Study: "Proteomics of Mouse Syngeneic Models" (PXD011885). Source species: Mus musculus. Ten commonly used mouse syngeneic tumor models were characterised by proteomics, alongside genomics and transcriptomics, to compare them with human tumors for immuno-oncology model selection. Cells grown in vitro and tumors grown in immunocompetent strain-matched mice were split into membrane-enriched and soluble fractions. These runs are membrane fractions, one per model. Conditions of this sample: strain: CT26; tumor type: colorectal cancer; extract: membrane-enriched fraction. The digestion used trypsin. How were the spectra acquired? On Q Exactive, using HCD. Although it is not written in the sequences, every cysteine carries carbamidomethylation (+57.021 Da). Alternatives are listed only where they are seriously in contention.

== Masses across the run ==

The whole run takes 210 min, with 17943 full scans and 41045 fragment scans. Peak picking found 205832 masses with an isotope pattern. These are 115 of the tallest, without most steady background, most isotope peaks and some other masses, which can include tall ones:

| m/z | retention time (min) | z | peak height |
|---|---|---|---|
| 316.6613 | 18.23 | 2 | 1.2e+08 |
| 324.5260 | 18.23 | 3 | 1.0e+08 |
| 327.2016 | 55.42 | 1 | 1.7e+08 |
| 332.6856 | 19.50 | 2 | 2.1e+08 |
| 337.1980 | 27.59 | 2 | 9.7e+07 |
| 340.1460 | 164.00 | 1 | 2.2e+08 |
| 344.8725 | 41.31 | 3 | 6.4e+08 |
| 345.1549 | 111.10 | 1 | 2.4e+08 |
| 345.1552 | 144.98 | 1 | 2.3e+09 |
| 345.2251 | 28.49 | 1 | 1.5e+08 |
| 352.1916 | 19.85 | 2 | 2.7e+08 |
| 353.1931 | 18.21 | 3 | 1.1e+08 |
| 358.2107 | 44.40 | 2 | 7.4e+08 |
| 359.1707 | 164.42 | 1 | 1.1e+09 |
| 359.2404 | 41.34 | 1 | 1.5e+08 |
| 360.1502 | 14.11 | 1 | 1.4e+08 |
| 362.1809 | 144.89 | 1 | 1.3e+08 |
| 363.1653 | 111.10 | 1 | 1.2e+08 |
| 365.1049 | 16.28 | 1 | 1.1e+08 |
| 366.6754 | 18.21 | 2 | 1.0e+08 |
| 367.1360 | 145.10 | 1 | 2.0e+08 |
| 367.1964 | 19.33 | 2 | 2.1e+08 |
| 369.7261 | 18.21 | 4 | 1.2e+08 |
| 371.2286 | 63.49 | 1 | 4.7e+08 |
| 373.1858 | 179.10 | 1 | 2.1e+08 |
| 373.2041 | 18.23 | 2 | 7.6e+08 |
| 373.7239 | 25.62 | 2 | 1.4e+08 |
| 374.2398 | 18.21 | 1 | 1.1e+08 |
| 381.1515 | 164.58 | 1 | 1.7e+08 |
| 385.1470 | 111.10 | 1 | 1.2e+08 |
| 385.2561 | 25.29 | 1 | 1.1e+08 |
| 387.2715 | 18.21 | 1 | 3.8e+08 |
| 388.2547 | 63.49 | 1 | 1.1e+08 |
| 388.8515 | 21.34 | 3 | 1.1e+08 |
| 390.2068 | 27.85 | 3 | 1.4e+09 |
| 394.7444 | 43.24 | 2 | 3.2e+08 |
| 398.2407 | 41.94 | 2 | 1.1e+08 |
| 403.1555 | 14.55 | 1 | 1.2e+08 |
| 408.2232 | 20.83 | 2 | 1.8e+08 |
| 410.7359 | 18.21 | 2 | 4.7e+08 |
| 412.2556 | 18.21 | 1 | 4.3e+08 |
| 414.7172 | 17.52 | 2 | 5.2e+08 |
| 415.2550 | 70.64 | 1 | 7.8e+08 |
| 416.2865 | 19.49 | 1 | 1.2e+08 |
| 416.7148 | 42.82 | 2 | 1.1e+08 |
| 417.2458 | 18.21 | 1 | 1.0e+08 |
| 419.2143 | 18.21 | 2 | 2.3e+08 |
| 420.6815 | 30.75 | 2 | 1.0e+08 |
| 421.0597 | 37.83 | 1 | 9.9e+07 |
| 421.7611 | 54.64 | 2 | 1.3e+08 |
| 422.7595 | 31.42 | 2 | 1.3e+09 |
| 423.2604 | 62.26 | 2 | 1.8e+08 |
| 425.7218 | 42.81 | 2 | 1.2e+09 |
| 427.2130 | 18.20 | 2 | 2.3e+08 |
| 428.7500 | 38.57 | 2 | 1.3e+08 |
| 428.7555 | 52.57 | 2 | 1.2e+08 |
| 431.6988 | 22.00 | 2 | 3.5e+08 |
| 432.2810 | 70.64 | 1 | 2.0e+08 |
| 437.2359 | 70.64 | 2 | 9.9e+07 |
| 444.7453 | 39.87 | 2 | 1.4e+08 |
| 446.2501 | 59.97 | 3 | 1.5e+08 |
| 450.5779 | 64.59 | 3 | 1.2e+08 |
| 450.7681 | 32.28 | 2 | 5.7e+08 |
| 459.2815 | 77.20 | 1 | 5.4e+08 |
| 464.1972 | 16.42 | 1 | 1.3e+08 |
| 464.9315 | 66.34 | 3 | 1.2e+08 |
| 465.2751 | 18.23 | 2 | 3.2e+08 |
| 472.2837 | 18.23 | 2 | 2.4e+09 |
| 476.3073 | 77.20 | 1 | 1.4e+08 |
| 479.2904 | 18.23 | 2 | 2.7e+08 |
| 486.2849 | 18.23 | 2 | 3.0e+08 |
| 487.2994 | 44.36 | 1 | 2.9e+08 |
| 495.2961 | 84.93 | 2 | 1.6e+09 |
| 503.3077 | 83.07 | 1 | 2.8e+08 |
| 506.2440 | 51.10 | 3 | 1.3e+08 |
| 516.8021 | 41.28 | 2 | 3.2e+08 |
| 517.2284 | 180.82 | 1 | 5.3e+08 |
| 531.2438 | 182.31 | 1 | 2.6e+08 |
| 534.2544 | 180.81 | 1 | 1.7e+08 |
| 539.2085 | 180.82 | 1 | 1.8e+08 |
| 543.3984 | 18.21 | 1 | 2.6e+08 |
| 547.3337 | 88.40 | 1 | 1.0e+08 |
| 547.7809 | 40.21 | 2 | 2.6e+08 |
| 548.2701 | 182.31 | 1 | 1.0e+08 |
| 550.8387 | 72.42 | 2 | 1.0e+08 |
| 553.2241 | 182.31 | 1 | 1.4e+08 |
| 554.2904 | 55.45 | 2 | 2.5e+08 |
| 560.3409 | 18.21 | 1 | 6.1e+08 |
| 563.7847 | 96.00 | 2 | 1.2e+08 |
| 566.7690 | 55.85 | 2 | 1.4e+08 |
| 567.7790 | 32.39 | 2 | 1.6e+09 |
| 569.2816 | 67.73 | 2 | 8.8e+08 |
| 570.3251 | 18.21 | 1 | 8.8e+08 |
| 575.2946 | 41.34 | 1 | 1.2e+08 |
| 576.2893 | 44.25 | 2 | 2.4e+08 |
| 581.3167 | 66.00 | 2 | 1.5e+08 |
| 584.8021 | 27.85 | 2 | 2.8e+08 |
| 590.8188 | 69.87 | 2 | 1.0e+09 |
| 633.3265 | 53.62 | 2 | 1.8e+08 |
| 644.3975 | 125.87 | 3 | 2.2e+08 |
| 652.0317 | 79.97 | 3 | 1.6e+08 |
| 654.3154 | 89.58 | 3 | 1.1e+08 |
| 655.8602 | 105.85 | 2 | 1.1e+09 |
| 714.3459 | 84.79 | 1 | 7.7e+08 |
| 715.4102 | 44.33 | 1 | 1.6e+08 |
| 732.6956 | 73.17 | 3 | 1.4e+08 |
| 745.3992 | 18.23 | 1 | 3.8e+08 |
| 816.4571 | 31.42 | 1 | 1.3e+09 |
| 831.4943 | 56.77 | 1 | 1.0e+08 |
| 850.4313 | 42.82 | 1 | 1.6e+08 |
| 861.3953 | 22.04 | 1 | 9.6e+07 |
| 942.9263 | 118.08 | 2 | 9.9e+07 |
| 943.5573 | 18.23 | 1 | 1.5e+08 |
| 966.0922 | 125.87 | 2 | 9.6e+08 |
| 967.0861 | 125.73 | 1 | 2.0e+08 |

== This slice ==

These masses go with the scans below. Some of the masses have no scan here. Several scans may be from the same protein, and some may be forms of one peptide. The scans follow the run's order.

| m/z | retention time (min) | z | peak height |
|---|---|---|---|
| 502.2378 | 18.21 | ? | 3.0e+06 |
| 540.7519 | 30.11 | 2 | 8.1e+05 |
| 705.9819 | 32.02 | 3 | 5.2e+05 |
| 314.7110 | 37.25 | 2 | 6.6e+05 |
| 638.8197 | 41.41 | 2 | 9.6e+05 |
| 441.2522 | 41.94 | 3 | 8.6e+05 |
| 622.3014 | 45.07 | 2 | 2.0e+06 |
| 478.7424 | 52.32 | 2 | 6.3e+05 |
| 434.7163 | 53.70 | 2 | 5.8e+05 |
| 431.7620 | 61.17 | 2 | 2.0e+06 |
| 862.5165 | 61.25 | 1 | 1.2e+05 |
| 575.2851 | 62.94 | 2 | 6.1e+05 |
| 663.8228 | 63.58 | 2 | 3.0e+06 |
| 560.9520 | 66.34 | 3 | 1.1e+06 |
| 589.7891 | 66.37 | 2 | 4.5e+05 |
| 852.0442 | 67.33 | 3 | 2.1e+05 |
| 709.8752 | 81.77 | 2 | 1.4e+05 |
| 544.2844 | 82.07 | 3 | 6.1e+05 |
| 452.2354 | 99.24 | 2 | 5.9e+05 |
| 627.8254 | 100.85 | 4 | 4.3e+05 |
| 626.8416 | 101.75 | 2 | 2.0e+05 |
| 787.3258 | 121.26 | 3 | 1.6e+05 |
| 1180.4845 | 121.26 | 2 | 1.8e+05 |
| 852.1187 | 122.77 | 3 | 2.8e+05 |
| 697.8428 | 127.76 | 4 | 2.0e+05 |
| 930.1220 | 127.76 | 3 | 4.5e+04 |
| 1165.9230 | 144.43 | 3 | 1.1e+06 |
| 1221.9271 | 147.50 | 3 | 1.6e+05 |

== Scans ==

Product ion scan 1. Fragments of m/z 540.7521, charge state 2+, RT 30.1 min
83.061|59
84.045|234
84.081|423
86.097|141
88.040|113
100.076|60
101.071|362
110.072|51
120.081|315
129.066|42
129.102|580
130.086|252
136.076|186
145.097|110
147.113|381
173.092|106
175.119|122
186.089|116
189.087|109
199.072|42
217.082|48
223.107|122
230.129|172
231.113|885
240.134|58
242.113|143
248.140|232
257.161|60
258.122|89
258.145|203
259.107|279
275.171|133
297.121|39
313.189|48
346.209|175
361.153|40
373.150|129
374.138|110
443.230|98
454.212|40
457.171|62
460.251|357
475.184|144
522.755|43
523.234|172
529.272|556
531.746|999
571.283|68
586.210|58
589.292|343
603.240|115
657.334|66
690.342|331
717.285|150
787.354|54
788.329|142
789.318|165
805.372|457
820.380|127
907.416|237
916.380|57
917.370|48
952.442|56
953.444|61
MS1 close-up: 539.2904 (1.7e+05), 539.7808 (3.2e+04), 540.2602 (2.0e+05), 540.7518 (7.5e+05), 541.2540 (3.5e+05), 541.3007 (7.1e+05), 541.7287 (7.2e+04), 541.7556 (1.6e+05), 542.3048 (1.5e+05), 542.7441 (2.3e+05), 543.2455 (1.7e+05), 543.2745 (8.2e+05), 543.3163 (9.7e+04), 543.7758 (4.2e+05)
Peptide call: QFDTENAQK
Estimated confidence: 99%
Alternative assignments: none in contention
From: Schlafen family member 9 (Slfn9, B1ARD6)
What each peak is: 84.045: immonium E-H2O | 84.081: immonium K-NH3 | 88.040: immonium D | 101.071: a1 | 120.081: immonium F | 129.102: y1-H2O | 130.086: y1-NH3 | 147.113: y1 | 186.089: internal-NA | 189.087: internal-DT-CO | 199.072: internal-DT-H2O | 217.082: internal-DT | 248.140: a2 | 257.161: y2-H2O | 258.122: b2-H2O | 258.145: y2-NH3 | 259.107: b2-NH3 | 275.171: y2 | 346.209: y3 | 373.150: b3-H2O | 374.138: b3-NH3 | 443.230: y4-NH3 | 460.251: y4 | 475.184: b4-NH3 | 531.746: precursor-H2O(2+) | 571.283: y5-H2O | 589.292: y5 | 603.240: b5-H2O | 690.342: y6 | 717.285: b6-H2O | 787.354: y7-H2O | 788.329: b7-H2O | 805.372: y7 | 916.380: b8-H2O | 917.370: b8-NH3 | 952.442: y8 | 953.444: y8 M+1

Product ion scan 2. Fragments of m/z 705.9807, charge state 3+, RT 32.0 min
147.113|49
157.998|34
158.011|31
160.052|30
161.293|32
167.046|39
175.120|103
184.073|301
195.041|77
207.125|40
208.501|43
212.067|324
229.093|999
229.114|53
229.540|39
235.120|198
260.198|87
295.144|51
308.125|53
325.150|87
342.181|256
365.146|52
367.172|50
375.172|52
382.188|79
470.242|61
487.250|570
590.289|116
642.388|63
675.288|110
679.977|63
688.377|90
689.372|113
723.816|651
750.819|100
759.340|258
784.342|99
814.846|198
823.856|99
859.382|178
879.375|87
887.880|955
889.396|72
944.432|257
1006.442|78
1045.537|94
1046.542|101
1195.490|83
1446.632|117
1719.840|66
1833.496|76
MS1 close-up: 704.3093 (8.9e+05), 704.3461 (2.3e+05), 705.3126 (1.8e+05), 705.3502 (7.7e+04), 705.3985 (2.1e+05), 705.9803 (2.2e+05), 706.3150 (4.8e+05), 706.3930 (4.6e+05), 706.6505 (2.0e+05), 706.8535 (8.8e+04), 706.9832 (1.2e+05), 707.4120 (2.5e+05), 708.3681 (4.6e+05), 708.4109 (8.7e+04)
Peptide call: NNLGAEAPHQNGECHPNEK
Estimated confidence: 99%
Alternative assignments: none in contention
From: Heat shock protein 105 kDa (Hsph1, Q61699)
What each peak is: 147.113: y1 | 212.067: b2-NH3 | 229.093: b2 | 235.120: y4-H2O(2+) | 325.150: b3-NH3 | 342.181: b3 | 470.242: b5 | 487.250: y4 | 675.288: y11(2+) | 723.816: y12(2+) | 750.819: y13-NH3(2+) | 759.340: y13(2+) | 784.342: y6 | 814.846: y14-H2O(2+) | 823.856: y14(2+) | 859.382: y15(2+) | 879.375: y16-NH3(2+) | 887.880: y16(2+) | 944.432: y17(2+) | 1195.490: y10-NH3 | 1446.632: y12

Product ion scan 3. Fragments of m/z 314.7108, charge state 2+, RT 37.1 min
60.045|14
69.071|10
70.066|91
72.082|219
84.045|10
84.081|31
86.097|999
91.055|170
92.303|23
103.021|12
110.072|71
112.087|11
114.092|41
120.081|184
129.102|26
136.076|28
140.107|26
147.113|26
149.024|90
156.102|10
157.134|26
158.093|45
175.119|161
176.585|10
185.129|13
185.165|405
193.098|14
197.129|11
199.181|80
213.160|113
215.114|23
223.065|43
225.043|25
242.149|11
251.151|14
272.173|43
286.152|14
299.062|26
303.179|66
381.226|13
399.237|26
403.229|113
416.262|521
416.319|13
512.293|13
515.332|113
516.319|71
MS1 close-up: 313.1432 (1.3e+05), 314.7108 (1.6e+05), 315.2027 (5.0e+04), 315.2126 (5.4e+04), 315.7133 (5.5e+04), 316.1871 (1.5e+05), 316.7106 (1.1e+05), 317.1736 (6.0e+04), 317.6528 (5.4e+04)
Peptide call: not identified

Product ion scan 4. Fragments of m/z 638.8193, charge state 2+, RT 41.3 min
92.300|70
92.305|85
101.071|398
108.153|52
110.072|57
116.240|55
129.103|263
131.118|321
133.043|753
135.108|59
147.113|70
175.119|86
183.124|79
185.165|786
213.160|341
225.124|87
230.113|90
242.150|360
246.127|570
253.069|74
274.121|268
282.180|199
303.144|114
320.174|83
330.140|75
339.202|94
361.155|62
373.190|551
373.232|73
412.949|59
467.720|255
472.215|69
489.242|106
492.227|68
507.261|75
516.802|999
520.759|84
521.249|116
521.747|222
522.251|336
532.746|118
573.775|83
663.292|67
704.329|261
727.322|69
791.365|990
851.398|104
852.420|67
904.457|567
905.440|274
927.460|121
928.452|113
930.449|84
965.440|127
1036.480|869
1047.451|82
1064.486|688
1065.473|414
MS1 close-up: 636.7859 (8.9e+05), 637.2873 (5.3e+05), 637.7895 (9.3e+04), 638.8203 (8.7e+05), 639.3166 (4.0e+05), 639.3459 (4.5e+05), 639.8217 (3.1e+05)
Peptide call: VLCLSSQNNNK
Estimated confidence: 99%
Alternative assignments: none in contention
From: Schlafen family member 9 (Slfn9, B1ARD6)
What each peak is: 101.071: immonium Q | 129.103: y1-H2O | 133.043: immonium C(cam) | 147.113: y1 | 185.165: a2 | 213.160: b2 | 330.140: internal-SQN | 361.155: internal-CLS | 373.190: b3 | 472.215: y4-NH3 | 489.242: y4 | 532.746: y9(2+) | 704.329: y6 | 791.365: y7 | 904.457: y8 | 1047.451: y9-NH3 | 1064.486: y9

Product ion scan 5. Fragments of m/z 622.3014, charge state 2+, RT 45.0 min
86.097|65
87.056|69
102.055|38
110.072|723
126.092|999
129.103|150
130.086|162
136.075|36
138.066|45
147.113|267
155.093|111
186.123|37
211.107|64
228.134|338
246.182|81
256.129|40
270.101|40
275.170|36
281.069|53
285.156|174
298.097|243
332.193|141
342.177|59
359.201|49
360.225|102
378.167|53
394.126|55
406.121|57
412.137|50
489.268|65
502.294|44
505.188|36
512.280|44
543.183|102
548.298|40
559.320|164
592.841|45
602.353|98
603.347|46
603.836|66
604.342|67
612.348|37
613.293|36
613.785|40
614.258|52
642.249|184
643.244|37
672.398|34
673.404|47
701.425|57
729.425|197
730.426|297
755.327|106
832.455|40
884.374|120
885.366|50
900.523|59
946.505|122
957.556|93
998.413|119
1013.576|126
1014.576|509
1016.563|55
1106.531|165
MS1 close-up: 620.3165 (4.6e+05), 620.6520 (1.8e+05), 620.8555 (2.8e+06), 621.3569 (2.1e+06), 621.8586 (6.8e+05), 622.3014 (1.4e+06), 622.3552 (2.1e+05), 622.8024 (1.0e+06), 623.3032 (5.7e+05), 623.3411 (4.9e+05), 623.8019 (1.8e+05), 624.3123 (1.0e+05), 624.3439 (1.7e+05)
Peptide call: HCNMVLENVK
Estimated confidence: 99%
Alternative assignments: none in contention
From: Small nuclear ribonucleoprotein Sm D2 (Snrpd2, P62317)
What each peak is: 86.097: immonium L/I | 87.056: immonium N | 102.055: immonium E | 110.072: immonium H | 129.103: y1-H2O | 130.086: y1-NH3 | 147.113: y1 | 246.182: y2 | 270.101: a2 | 298.097: b2 | 360.225: y3 | 378.167: b6(2+) | 394.126: b3-H2O | 406.121: internal-CNM | 412.137: b3 | 489.268: y4 | 505.188: internal-CNMV | 543.183: b4 | 602.353: y5 | 613.293: precursor-H2O(2+) | 613.785: precursor-NH3(2+) | 614.258: a5 | 642.249: b5 | 701.425: y6 | 755.327: b6 | 832.455: y7 | 884.374: b7 | 946.505: y8 | 998.413: b8 | 1106.531: y9

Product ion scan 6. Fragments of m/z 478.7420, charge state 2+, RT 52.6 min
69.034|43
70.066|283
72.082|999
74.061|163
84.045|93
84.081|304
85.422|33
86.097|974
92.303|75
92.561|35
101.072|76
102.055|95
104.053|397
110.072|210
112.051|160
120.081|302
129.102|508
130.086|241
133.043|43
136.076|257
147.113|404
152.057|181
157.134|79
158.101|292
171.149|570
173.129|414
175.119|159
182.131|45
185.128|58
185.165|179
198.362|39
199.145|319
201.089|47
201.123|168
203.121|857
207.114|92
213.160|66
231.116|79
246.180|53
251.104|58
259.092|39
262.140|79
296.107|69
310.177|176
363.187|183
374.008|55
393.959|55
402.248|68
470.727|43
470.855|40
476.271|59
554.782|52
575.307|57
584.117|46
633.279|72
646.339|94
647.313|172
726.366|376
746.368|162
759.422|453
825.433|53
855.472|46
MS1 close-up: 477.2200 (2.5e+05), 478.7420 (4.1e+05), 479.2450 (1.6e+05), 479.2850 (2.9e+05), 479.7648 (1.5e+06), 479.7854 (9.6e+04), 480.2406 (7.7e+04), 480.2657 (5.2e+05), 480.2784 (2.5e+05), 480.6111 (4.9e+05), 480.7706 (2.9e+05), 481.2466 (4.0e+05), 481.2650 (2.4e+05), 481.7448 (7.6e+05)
Peptide call: MVSYITDK
Estimated confidence: 99%
Alternative assignments: none in contention
From: Schlafen family member 9 (Slfn9, B1ARD6)
What each peak is: 72.082: immonium V | 74.061: immonium T | 84.081: immonium K-NH3 | 86.097: immonium L/I | 104.053: immonium M | 129.102: y1-H2O | 130.086: y1-NH3 | 136.076: immonium Y | 147.113: y1 | 203.121: a2 | 231.116: b2 | 251.104: internal-SY | 262.140: y2 | 363.187: y3 | 476.271: y4 | 726.366: y6 | 825.433: y7

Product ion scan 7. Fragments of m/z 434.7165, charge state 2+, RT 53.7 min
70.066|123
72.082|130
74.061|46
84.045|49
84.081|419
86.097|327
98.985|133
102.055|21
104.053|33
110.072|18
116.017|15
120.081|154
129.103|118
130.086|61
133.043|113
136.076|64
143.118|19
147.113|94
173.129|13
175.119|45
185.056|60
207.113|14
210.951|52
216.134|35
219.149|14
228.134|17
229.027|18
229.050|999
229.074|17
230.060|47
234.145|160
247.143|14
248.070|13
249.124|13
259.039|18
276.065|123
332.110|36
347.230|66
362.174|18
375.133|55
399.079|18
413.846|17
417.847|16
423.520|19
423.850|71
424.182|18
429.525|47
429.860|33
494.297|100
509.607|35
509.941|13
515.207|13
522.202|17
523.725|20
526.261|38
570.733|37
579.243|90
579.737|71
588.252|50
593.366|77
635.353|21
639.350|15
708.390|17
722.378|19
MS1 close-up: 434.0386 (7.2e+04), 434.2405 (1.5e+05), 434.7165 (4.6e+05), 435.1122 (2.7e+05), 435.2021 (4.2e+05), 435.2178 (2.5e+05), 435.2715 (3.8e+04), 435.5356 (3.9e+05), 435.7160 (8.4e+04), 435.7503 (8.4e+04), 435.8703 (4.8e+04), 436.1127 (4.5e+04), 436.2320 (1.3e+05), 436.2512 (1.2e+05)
Peptide call: CDVFLSK
Estimated confidence: 99%
Alternative assignments: none in contention
From: Schlafen family member 9 (Slfn9, B1ARD6)
What each peak is: 72.082: immonium V | 84.081: immonium K-NH3 | 86.097: immonium L/I | 120.081: immonium F | 129.103: y1-H2O | 130.086: y1-NH3 | 133.043: a1 | 147.113: y1 | 216.134: y2-H2O | 234.145: y2 | 248.070: a2 | 276.065: b2 | 347.230: y3 | 362.174: internal-DVF | 375.133: b3 | 494.297: y4 | 522.202: b4 | 593.366: y5 | 708.390: y6

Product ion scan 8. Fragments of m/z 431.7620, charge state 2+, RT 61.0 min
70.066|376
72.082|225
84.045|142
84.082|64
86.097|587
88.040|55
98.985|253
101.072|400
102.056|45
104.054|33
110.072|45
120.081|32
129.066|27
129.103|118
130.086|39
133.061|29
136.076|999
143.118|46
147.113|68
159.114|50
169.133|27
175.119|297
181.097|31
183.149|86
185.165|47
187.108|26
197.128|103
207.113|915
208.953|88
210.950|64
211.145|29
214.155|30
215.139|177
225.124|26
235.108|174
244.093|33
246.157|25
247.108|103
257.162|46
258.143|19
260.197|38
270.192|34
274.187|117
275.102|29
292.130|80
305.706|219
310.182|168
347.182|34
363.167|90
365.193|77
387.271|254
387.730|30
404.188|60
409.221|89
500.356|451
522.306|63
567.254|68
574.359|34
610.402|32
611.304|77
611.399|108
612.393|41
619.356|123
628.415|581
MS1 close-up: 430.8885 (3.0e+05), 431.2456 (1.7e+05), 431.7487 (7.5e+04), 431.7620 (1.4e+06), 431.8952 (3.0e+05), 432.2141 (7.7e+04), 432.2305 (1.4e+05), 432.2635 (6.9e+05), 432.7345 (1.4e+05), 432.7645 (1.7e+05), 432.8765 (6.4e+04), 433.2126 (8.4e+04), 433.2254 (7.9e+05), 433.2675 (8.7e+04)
Peptide call: AYQILVR
Estimated confidence: 99%
Alternative assignments: none in contention
From: Hexokinase-2 (Hk2, O08528)
What each peak is: 72.082: immonium V | 84.045: immonium Q-NH3 | 86.097: immonium L/I | 101.072: immonium Q | 136.076: immonium Y | 175.119: y1 | 207.113: a2 | 235.108: b2 | 257.162: y2-NH3 | 274.187: y2 | 292.130: internal-YQ | 363.167: b3 | 387.271: y3 | 387.730: y6-NH3(2+) | 500.356: y4 | 628.415: y5

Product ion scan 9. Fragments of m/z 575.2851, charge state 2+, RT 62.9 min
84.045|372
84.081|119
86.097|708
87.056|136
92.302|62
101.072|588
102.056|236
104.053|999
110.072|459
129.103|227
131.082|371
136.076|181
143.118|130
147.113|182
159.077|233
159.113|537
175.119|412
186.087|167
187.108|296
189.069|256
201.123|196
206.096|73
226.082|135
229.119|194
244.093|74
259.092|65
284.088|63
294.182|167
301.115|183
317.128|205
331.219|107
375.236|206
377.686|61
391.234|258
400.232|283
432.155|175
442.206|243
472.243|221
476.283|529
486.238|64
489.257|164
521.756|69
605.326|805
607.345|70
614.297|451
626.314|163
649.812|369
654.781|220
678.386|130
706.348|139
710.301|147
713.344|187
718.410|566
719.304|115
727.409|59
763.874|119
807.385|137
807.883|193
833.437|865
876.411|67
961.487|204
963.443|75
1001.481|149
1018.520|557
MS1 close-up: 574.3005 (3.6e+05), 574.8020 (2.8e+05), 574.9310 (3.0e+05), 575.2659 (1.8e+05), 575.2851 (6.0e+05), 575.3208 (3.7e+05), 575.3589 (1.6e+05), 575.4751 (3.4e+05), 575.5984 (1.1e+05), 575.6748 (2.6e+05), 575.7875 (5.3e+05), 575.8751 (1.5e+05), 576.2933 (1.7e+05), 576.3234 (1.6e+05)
Peptide call: MGQDLETSLR
Estimated confidence: 99%
Alternative assignments: none in contention
From: Schlafen family member 9 (Slfn9, B1ARD6)
What each peak is: 84.045: immonium E-H2O | 86.097: immonium L/I | 101.072: immonium Q | 102.056: immonium E | 104.053: immonium M | 175.119: y1 | 186.087: internal-GQ | 189.069: b2 | 201.123: internal-SL | 229.119: internal-DL | 244.093: internal-QD | 301.115: internal-GQD | 317.128: b3 | 375.236: y3 | 432.155: b4 | 472.243: y8-H2O(2+) | 476.283: y4 | 605.326: y5 | 718.410: y6 | 833.437: y7 | 961.487: y8 | 1018.520: y9

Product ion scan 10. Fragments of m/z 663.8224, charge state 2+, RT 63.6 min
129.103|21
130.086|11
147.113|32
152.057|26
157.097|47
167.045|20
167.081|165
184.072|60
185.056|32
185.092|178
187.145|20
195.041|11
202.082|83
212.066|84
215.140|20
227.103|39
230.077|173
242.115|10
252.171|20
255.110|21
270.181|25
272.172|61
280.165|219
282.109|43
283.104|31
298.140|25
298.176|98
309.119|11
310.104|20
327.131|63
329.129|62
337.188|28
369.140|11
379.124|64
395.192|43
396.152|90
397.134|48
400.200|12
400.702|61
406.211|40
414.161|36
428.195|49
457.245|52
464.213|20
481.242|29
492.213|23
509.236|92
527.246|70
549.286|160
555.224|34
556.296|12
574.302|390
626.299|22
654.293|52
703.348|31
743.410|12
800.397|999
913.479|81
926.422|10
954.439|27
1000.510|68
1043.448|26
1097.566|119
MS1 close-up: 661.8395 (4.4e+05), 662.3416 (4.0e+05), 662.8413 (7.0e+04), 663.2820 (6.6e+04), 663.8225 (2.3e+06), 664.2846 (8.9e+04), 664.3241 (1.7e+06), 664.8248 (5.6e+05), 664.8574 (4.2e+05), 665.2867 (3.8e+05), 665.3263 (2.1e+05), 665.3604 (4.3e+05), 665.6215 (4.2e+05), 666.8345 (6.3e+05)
Peptide call: NDPSLPEPACVK
Estimated confidence: 99%
Alternative assignments: none in contention
From: Asparagine--tRNA ligase, cytoplasmic (Nars1, Q8BP47)
What each peak is: 129.103: y1-H2O | 130.086: y1-NH3 | 147.113: y1 | 157.097: internal-PS-CO | 167.081: internal-PS-H2O | 185.092: internal-PS | 202.082: a2 | 212.066: b2-H2O | 227.103: internal-PE | 230.077: b2 | 280.165: internal-PSL-H2O | 298.140: internal-EPA | 298.176: internal-PSL | 309.119: b3-H2O | 310.104: b3-NH3 | 327.131: b3 | 329.129: internal-PAC | 395.192: internal-PEPA | 396.152: b4-H2O | 397.134: b4-NH3 | 400.702: y7(2+) | 406.211: y3 | 414.161: b4 | 428.195: internal-PACV | 457.245: y8(2+) | 509.236: b5-H2O | 527.246: b5 | 549.286: y10(2+) | 555.224: internal-PEPAC | 574.302: y5 | 654.293: internal-PEPACV | 703.348: y6 | 800.397: y7 | 913.479: y8 | 1000.510: y9 | 1097.566: y10

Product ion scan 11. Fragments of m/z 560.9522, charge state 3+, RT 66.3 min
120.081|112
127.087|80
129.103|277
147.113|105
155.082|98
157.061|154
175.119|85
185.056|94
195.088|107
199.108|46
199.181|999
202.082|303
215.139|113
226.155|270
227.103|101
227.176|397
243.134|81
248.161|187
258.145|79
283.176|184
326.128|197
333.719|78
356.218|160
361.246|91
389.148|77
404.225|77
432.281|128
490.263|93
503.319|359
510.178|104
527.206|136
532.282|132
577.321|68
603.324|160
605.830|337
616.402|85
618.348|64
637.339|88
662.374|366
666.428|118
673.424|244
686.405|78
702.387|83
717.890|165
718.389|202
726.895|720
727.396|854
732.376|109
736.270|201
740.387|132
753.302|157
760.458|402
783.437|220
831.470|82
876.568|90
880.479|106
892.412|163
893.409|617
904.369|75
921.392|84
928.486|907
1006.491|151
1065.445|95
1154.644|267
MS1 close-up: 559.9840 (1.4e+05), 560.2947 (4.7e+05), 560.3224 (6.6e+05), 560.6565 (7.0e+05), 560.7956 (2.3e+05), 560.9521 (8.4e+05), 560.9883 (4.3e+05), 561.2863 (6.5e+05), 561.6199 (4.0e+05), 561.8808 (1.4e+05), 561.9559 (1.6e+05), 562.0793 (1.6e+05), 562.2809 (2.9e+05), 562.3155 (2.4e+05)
Peptide call: SNMGHPEPASGLAALTK
Estimated confidence: 99%
Alternative assignments: none in contention
From: Fatty acid synthase (Fasn, P19096)
What each peak is: 129.103: y1-H2O | 147.113: y1 | 185.056: b2-NH3 | 202.082: b2 | 248.161: y2 | 258.145: internal-SGL | 326.128: internal-MGH | 361.246: y3 | 432.281: y4 | 503.319: y5 | 510.178: b5-NH3 | 527.206: b5 | 616.402: y6 | 673.424: y7 | 736.270: b7-NH3 | 740.387: y15(2+) | 753.302: b7 | 760.458: y8 | 904.369: b9-NH3 | 921.392: b9 | 1065.445: b11 | 1154.644: y12

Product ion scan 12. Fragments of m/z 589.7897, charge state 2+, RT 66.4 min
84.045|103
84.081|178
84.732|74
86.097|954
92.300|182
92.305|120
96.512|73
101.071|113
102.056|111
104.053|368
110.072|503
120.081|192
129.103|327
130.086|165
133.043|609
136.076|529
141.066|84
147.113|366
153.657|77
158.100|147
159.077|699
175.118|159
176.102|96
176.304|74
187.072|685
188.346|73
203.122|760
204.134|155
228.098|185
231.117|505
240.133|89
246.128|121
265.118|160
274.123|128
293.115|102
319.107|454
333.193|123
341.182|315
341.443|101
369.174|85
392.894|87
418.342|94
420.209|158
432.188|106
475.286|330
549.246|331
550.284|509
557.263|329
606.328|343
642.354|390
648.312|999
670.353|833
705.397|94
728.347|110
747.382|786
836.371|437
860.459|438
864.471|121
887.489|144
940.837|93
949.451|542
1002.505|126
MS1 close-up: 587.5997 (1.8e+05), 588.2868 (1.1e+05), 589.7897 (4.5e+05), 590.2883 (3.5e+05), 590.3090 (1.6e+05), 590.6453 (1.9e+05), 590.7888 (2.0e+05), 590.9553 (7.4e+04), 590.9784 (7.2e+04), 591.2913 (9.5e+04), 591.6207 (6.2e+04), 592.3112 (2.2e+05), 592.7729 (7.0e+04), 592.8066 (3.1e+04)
Peptide call: TGCLVVEMGGR
Estimated confidence: 99%
Alternative assignments: none in contention
From: Large ribosomal subunit protein uL16m (Mrpl16, Q99N93)
What each peak is: 84.045: immonium E-H2O | 86.097: immonium L/I | 102.056: immonium E | 104.053: immonium M | 133.043: immonium C(cam) | 141.066: b2-H2O | 159.077: b2 | 175.118: y1 | 319.107: b3 | 420.209: y4 | 432.188: b4 | 549.246: y5 | 648.312: y6 | 747.382: y7 | 860.459: y8

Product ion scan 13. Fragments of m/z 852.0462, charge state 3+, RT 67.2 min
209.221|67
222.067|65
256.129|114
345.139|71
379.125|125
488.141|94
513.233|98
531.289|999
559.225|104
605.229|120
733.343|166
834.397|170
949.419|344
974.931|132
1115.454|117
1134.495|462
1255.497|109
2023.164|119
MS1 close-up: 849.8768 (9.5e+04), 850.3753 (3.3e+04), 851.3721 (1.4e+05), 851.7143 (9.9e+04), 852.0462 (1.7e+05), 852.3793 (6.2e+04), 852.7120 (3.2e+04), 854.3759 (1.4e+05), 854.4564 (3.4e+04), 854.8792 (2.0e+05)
Peptide call: EESCVPASQETSLGQDTSDPASTR picked at isotope +2
Estimated confidence: 90%
Alternative assignments: none in contention
From: A-kinase anchor protein 1, mitochondrial (Akap1, O08715)
What each peak is: 256.129: internal-PAS | 345.139: internal-SQE | 488.141: b4-H2O | 513.233: internal-PASQE | 531.289: y5 | 605.229: b5 | 733.343: y7 | 834.397: y8 | 949.419: y9 | 1134.495: y11

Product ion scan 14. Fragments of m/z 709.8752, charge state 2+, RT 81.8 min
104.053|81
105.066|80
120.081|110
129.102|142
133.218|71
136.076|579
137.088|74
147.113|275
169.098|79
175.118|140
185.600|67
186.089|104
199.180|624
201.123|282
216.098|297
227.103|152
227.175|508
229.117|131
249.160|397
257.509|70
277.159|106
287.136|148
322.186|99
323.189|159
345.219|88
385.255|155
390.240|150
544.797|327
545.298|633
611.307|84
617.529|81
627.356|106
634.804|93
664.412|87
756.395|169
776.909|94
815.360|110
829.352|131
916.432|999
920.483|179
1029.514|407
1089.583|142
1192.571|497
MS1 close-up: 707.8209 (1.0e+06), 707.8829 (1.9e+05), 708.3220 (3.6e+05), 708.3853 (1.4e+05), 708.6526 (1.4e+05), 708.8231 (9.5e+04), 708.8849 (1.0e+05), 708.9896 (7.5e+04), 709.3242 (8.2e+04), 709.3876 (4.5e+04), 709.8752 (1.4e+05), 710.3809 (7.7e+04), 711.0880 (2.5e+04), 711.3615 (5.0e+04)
Peptide call: ILYICENQPLR
Estimated confidence: 99%
Alternative assignments: none in contention
From: Schlafen family member 9 (Slfn9, B1ARD6) (or a close relative)
What each peak is: 136.076: immonium Y | 175.118: y1 | 199.180: a2 | 227.175: b2 | 385.255: y3 | 390.240: b3 | 627.356: y5 | 756.395: y6 | 916.432: y7 | 1029.514: y8 | 1192.571: y9

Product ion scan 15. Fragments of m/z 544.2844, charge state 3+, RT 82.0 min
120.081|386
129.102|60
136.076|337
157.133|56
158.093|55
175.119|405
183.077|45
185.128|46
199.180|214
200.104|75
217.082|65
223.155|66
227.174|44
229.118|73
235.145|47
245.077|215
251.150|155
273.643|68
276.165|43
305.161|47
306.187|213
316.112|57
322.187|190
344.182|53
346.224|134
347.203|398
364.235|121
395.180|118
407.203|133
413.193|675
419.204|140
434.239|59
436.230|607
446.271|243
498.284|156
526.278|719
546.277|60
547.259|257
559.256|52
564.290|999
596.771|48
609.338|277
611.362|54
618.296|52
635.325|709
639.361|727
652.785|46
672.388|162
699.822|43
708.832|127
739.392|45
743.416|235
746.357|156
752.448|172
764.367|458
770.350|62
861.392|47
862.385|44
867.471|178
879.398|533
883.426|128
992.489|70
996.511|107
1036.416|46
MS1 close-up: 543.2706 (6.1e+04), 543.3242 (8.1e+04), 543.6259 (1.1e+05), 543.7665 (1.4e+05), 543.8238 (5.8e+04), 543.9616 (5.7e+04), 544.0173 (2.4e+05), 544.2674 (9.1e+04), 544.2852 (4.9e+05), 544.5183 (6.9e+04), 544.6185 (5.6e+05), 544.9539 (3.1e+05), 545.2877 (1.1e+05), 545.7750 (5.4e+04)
Peptide call: FQHIIIDEAQNFR
Estimated confidence: 99%
Alternative assignments: none in contention
From: Schlafen family member 9 (Slfn9, B1ARD6)
What each peak is: 120.081: immonium F | 158.093: y1-NH3 | 175.119: y1 | 199.180: internal-II-CO | 200.104: internal-AQ | 217.082: internal-DE-CO | 223.155: internal-HI-CO | 227.174: internal-II | 229.118: internal-ID | 245.077: internal-DE | 251.150: internal-HI | 305.161: y2-NH3 | 316.112: internal-DEA | 322.187: y2 | 364.235: internal-HII | 395.180: b3-H2O | 413.193: b3 | 419.204: y3-NH3 | 434.239: b7(2+) | 436.230: y3 | 498.284: a4 | 526.278: b4 | 546.277: y4-H2O | 547.259: y4-NH3 | 564.290: y4 | 611.362: a5 | 618.296: y5-NH3 | 635.325: y5 | 639.361: b5 | 746.357: y6-H2O | 752.448: b6 | 764.367: y6 | 861.392: y7-H2O | 867.471: b7 | 879.398: y7 | 992.489: y8 | 996.511: b8

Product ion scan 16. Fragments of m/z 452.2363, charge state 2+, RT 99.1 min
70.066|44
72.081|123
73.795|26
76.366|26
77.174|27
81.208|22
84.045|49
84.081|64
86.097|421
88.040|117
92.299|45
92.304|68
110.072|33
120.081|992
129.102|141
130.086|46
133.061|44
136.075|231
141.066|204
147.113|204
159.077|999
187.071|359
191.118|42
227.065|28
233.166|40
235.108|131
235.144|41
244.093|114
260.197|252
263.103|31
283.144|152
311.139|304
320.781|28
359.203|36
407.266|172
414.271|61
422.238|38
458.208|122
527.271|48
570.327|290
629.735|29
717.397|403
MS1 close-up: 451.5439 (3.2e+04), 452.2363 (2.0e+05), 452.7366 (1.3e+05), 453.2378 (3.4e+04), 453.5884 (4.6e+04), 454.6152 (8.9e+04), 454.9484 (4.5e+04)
Peptide call: DAFYFLK
Estimated confidence: 99%
Alternative assignments: none in contention
From: Schlafen family member 9 (Slfn9, B1ARD6)
What each peak is: 84.081: immonium K-NH3 | 86.097: immonium L/I | 88.040: a1 | 120.081: immonium F | 129.102: y1-H2O | 130.086: y1-NH3 | 136.075: immonium Y | 147.113: y1 | 159.077: a2 | 187.071: b2 | 260.197: y2 | 283.144: internal-FY-CO | 311.139: internal-FY | 359.203: y5(2+) | 407.266: y3 | 458.208: internal-FYF | 570.327: y4 | 717.397: y5

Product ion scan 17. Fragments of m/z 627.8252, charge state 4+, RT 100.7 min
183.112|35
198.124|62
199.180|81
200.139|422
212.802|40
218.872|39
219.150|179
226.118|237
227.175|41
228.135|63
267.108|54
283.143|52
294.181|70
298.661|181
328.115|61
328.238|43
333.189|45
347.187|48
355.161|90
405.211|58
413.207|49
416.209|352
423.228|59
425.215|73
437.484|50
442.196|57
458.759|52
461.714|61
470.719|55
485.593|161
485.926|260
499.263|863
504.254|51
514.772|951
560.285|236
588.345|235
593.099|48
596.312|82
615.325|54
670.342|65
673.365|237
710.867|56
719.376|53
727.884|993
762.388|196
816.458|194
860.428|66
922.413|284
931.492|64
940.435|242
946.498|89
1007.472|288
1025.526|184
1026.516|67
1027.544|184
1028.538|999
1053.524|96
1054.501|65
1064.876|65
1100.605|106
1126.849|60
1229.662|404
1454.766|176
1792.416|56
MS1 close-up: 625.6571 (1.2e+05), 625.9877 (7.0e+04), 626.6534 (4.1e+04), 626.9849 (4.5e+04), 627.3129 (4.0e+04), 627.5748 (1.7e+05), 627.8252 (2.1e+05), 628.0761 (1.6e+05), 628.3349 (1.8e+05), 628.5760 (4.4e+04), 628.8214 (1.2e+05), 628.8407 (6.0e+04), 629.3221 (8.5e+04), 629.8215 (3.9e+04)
Peptide call: IRDNPPCSIPQESLNILHEFK picked at isotope +1
Estimated confidence: 99%
Alternative assignments: none in contention
From: Schlafen family member 9 (Slfn9, B1ARD6)
What each peak is: 198.124: internal-PQ-CO | 199.180: internal-IL-CO | 200.139: internal-LN-CO | 226.118: internal-PQ | 227.175: internal-IL | 228.135: internal-LN | 267.108: internal-HE | 294.181: y2 | 298.661: b5(2+) | 347.187: b6(2+) | 355.161: internal-PQE | 405.211: y3-H2O | 423.228: y3 | 442.196: internal-PQES | 461.714: b8-H2O(2+) | 470.719: b8(2+) | 485.593: y12(3+) | 485.926: y12(3+) M+1 | 499.263: b4 | 560.285: y4 | 596.312: b5 | 615.325: y10(2+) | 670.342: y17(3+) | 673.365: y5 | 719.376: y12-NH3(2+) | 727.884: y12(2+) | 922.413: b8-H2O | 940.435: b8 | 1025.526: a9 | 1053.524: b9 | 1100.605: y9 | 1229.662: y10 | 1454.766: y12

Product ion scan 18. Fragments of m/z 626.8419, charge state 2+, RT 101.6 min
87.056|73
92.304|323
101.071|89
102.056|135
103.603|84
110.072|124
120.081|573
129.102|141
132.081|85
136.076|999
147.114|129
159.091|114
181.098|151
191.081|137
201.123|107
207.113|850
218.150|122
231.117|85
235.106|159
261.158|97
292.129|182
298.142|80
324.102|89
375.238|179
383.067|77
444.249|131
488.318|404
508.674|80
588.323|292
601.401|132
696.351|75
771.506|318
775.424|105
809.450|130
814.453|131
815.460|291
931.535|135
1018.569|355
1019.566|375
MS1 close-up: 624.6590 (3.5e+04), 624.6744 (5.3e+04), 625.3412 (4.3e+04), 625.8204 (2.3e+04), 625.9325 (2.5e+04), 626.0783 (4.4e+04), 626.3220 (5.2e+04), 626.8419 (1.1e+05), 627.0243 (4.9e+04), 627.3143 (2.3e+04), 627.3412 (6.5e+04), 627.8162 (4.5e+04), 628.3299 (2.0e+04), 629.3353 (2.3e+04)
Peptide call: SFSCGLLILSR
Estimated confidence: 99%
Alternative assignments: none in contention
From: Schlafen family member 9 (Slfn9, B1ARD6)
What each peak is: 120.081: immonium F | 207.113: a2 | 235.106: b2 | 375.238: y3 | 488.318: y4 | 601.401: y5 | 771.506: y7 | 931.535: y8 | 1018.569: y9 | 1019.566: y9 M+1

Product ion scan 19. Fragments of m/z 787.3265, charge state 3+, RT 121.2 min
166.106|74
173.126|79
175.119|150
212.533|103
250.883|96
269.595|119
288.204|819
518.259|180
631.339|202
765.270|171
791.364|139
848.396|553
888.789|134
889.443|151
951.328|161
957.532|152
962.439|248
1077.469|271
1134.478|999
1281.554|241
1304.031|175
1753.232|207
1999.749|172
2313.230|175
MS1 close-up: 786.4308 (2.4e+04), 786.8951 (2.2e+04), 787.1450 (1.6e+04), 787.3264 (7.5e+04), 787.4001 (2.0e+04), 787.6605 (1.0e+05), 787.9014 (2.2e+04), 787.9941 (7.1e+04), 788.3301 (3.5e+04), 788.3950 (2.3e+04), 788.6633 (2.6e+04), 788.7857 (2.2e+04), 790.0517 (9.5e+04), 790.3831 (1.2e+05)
Peptide call: MCVNMEWGAFGDNGCLDDLR
Estimated confidence: 99%
Alternative assignments: none in contention
From: Hexokinase-2 (Hk2, O08528)
What each peak is: 175.119: y1 | 288.204: y2 | 518.259: y4 | 631.339: y5 | 765.270: b6 | 791.364: y6 | 848.396: y7 | 962.439: y8 | 1077.469: y9 | 1134.478: y10 | 1281.554: y11

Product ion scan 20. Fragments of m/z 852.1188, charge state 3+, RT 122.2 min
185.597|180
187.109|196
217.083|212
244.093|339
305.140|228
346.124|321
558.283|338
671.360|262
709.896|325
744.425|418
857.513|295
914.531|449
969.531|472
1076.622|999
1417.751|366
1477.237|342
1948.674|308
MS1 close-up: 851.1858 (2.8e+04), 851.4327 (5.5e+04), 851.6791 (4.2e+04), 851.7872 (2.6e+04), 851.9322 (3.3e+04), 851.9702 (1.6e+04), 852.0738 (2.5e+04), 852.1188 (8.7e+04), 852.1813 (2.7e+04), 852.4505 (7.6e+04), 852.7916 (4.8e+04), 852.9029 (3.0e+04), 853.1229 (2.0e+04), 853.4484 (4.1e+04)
Peptide call: SEEVLLLQDQINEQGLEIQNLK picked at isotope +1
Estimated confidence: 70%
Alternative assignments: SEEVLLLQDQIN[+0.9840]EQGLEIQNLK (confidence 10%)
Deamidation and a 13C precursor both add about 1 Da.
From: Golgb1 protein (Golgb1, B2RWW2), if the peptide is right
What each peak is, taking the likeliest candidate: 217.083: b2 | 346.124: b3 | 558.283: b5 | 671.360: b6 | 744.425: y6 | 857.513: y7 | 914.531: y8

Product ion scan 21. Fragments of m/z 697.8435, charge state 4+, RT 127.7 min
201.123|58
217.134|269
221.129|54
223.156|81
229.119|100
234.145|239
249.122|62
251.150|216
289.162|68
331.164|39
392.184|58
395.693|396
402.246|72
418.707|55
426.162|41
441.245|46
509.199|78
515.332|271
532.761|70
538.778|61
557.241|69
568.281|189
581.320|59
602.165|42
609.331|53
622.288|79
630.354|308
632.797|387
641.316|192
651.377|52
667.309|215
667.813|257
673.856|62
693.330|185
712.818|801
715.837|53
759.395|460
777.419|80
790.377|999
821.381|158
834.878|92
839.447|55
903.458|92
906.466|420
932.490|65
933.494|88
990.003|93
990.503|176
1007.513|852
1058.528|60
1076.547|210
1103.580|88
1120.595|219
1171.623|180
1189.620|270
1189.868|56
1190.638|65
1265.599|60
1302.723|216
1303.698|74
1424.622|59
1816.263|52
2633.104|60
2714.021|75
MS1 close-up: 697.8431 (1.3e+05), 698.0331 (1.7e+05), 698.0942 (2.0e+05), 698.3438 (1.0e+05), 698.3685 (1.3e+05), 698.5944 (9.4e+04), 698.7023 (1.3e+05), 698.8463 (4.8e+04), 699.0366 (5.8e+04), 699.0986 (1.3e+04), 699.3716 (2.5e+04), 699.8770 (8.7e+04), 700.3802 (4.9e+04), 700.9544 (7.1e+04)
Peptide call: HLAEFTHVEAECPFLTFEDLLNR
Estimated confidence: 99%
Alternative assignments: none in contention
From: Asparagine--tRNA ligase, cytoplasmic (Nars1, Q8BP47)
What each peak is: 221.129: internal-FT-CO | 223.156: a2 | 249.122: internal-FT | 251.150: b2 | 289.162: y2 | 402.246: y3 | 418.707: b7(2+) | 515.332: y4 | 532.761: b9(2+) | 568.281: b10(2+) | 630.354: y5 | 632.797: b11(2+) | 673.856: y11-H2O(2+) | 693.330: precursor-H2O(4+) | 712.818: b12(2+) | 759.395: y6 | 834.878: b14(2+) | 906.466: y7 | 990.503: y8-NH3 | 1007.513: y8 | 1103.580: y9-NH3 | 1120.595: y9 | 1424.622: b12
Probable second peptide in the scan: LDYFLLSHSLLPALCDSK [z=3] - 229.119: b2 | 234.145: y2 | 392.184: b3 | 509.199: y4 | 622.288: y5 | 790.377: y7 | 903.458: y8 | 1076.547: b9 | 1189.620: b10

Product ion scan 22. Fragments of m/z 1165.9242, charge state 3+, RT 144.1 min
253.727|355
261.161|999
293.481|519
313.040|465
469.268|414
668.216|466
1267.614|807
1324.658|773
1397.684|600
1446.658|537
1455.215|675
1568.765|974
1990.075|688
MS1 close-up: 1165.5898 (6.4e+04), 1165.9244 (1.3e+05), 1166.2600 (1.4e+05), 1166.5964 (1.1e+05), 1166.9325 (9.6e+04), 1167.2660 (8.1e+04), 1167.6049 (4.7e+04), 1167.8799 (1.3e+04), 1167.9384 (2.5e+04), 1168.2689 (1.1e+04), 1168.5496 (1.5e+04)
Peptide call: LFVGGLN[+0.9840]FNTDEQALEDHFSSFGPISEVVVVK
Estimated confidence: 15%
Alternative assignments: LFVGGLNFNTDEQALEDHFSSFGPISEVVVVK picked at isotope +1 (confidence 15%); LFVGGLNFN[+0.9840]TDEQALEDHFSSFGPISEVVVVK (confidence 15%); LFVGGLNFNTDEQ[+0.9840]ALEDHFSSFGPISEVVVVK (confidence 5%)
From: RNA-binding protein 3 (Rbm3, O89086), if the peptide is right
What each peak is, taking the likeliest candidate: 261.161: b2 | 1397.684: y25(2+) | 1446.658: y26-NH3(2+) | 1455.215: y26(2+) | 1568.765: y29(2+)

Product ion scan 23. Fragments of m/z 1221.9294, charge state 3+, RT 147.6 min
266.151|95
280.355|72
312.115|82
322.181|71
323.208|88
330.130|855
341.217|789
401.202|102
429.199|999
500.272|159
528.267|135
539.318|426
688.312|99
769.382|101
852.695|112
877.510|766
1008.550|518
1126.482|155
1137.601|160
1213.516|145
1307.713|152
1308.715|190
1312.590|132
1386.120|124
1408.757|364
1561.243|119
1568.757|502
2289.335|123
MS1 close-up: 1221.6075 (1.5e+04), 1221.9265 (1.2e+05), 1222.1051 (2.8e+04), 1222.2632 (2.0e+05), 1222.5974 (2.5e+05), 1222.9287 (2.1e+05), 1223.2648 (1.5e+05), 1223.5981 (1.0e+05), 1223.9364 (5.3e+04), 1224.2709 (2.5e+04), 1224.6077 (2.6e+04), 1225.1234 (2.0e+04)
Peptide call: AEEVVPPAMYQFSQYVCQQTGLEMPQLPTPPK
Estimated confidence: 90%
Alternative assignments: none in contention
From: MICOS complex subunit MIC13 (Micos13, Q8R404)
What each peak is: 266.151: internal-PPA | 312.115: b3-H2O | 323.208: y3-H2O | 330.130: b3 | 341.217: y3 | 401.202: a4 | 429.199: b4 | 500.272: a5 | 528.267: b5 | 539.318: y5 | 688.312: internal-PPAMYQ | 877.510: y8 | 1008.550: y9 | 1137.601: y10 | 1307.713: y12 | 1308.715: y12 M+1 | 1408.757: y13 | 1568.757: y27(2+)

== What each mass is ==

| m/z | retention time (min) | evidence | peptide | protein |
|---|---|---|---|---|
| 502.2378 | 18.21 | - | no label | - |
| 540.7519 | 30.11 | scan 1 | QFDTENAQK | Slfn9 |
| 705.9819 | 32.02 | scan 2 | NNLGAEAPHQNGECHPNEK | Hsph1 |
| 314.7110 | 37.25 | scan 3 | no label | - |
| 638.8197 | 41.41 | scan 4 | VLCLSSQNNNK | Slfn9 |
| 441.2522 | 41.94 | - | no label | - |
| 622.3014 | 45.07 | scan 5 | HCNMVLENVK | Snrpd2 |
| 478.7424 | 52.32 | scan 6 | MVSYITDK | Slfn9 |
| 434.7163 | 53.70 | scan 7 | CDVFLSK | Slfn9 |
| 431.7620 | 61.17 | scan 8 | AYQILVR | Hk2 |
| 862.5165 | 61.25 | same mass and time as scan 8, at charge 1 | AYQILVR | Hk2 |
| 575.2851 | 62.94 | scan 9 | MGQDLETSLR | Slfn9 |
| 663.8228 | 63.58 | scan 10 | NDPSLPEPACVK | Nars1 |
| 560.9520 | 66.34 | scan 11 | SNMGHPEPASGLAALTK | Fasn |
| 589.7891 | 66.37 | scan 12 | TGCLVVEMGGR | Mrpl16 |
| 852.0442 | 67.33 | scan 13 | EESCVPASQETSLGQDTSDPASTR picked at isotope +2 | Akap1 |
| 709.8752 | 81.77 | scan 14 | ILYICENQPLR | Slfn9 (or a close relative) |
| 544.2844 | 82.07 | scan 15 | FQHIIIDEAQNFR | Slfn9 |
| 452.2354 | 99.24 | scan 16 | DAFYFLK | Slfn9 |
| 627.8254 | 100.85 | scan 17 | IRDNPPCSIPQESLNILHEFK picked at isotope +1 | Slfn9 |
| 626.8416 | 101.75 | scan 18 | SFSCGLLILSR | Slfn9 |
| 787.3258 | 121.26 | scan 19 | MCVNMEWGAFGDNGCLDDLR | Hk2 |
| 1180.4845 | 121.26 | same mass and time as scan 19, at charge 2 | MCVNMEWGAFGDNGCLDDLR | Hk2 |
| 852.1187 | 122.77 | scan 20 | SEEVLLLQDQINEQGLEIQNLK picked at isotope +1 (uncertain) | Golgb1, if the peptide is right |
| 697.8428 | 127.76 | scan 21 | HLAEFTHVEAECPFLTFEDLLNR | Nars1 |
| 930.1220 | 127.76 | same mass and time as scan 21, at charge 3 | HLAEFTHVEAECPFLTFEDLLNR | Nars1 |
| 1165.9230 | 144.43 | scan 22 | LFVGGLN[+0.9840]FNTDEQALEDHFSSFGPISEVVVVK (only a guess) | Rbm3, if the peptide is right |
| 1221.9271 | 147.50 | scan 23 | AEEVVPPAMYQFSQYVCQQTGLEMPQLPTPPK | Micos13 |

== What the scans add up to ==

- Scans 1, 4, 6, 7, 9, 14, 15, 16, 17 and 18: 10 peptides of Schlafen family member 9 (Slfn9, B1ARD6). These scans cover residues 74-83, 146-152, 213-221, 433-443, 514-524, 627-637, 664-676, 750-770 and 789-803 of its 910 residues. 1 of the peptides could also come from a close relative.
- Scans 8 and 19: 2 peptides of Hexokinase-2 (Hk2, O08528). These scans cover residues 352-358 and 703-722 of its 917 residues.
- Scans 10 and 21: 2 peptides of Asparagine--tRNA ligase, cytoplasmic (Nars1, Q8BP47). These scans cover residues 116-127 and 342-364 of its 559 residues.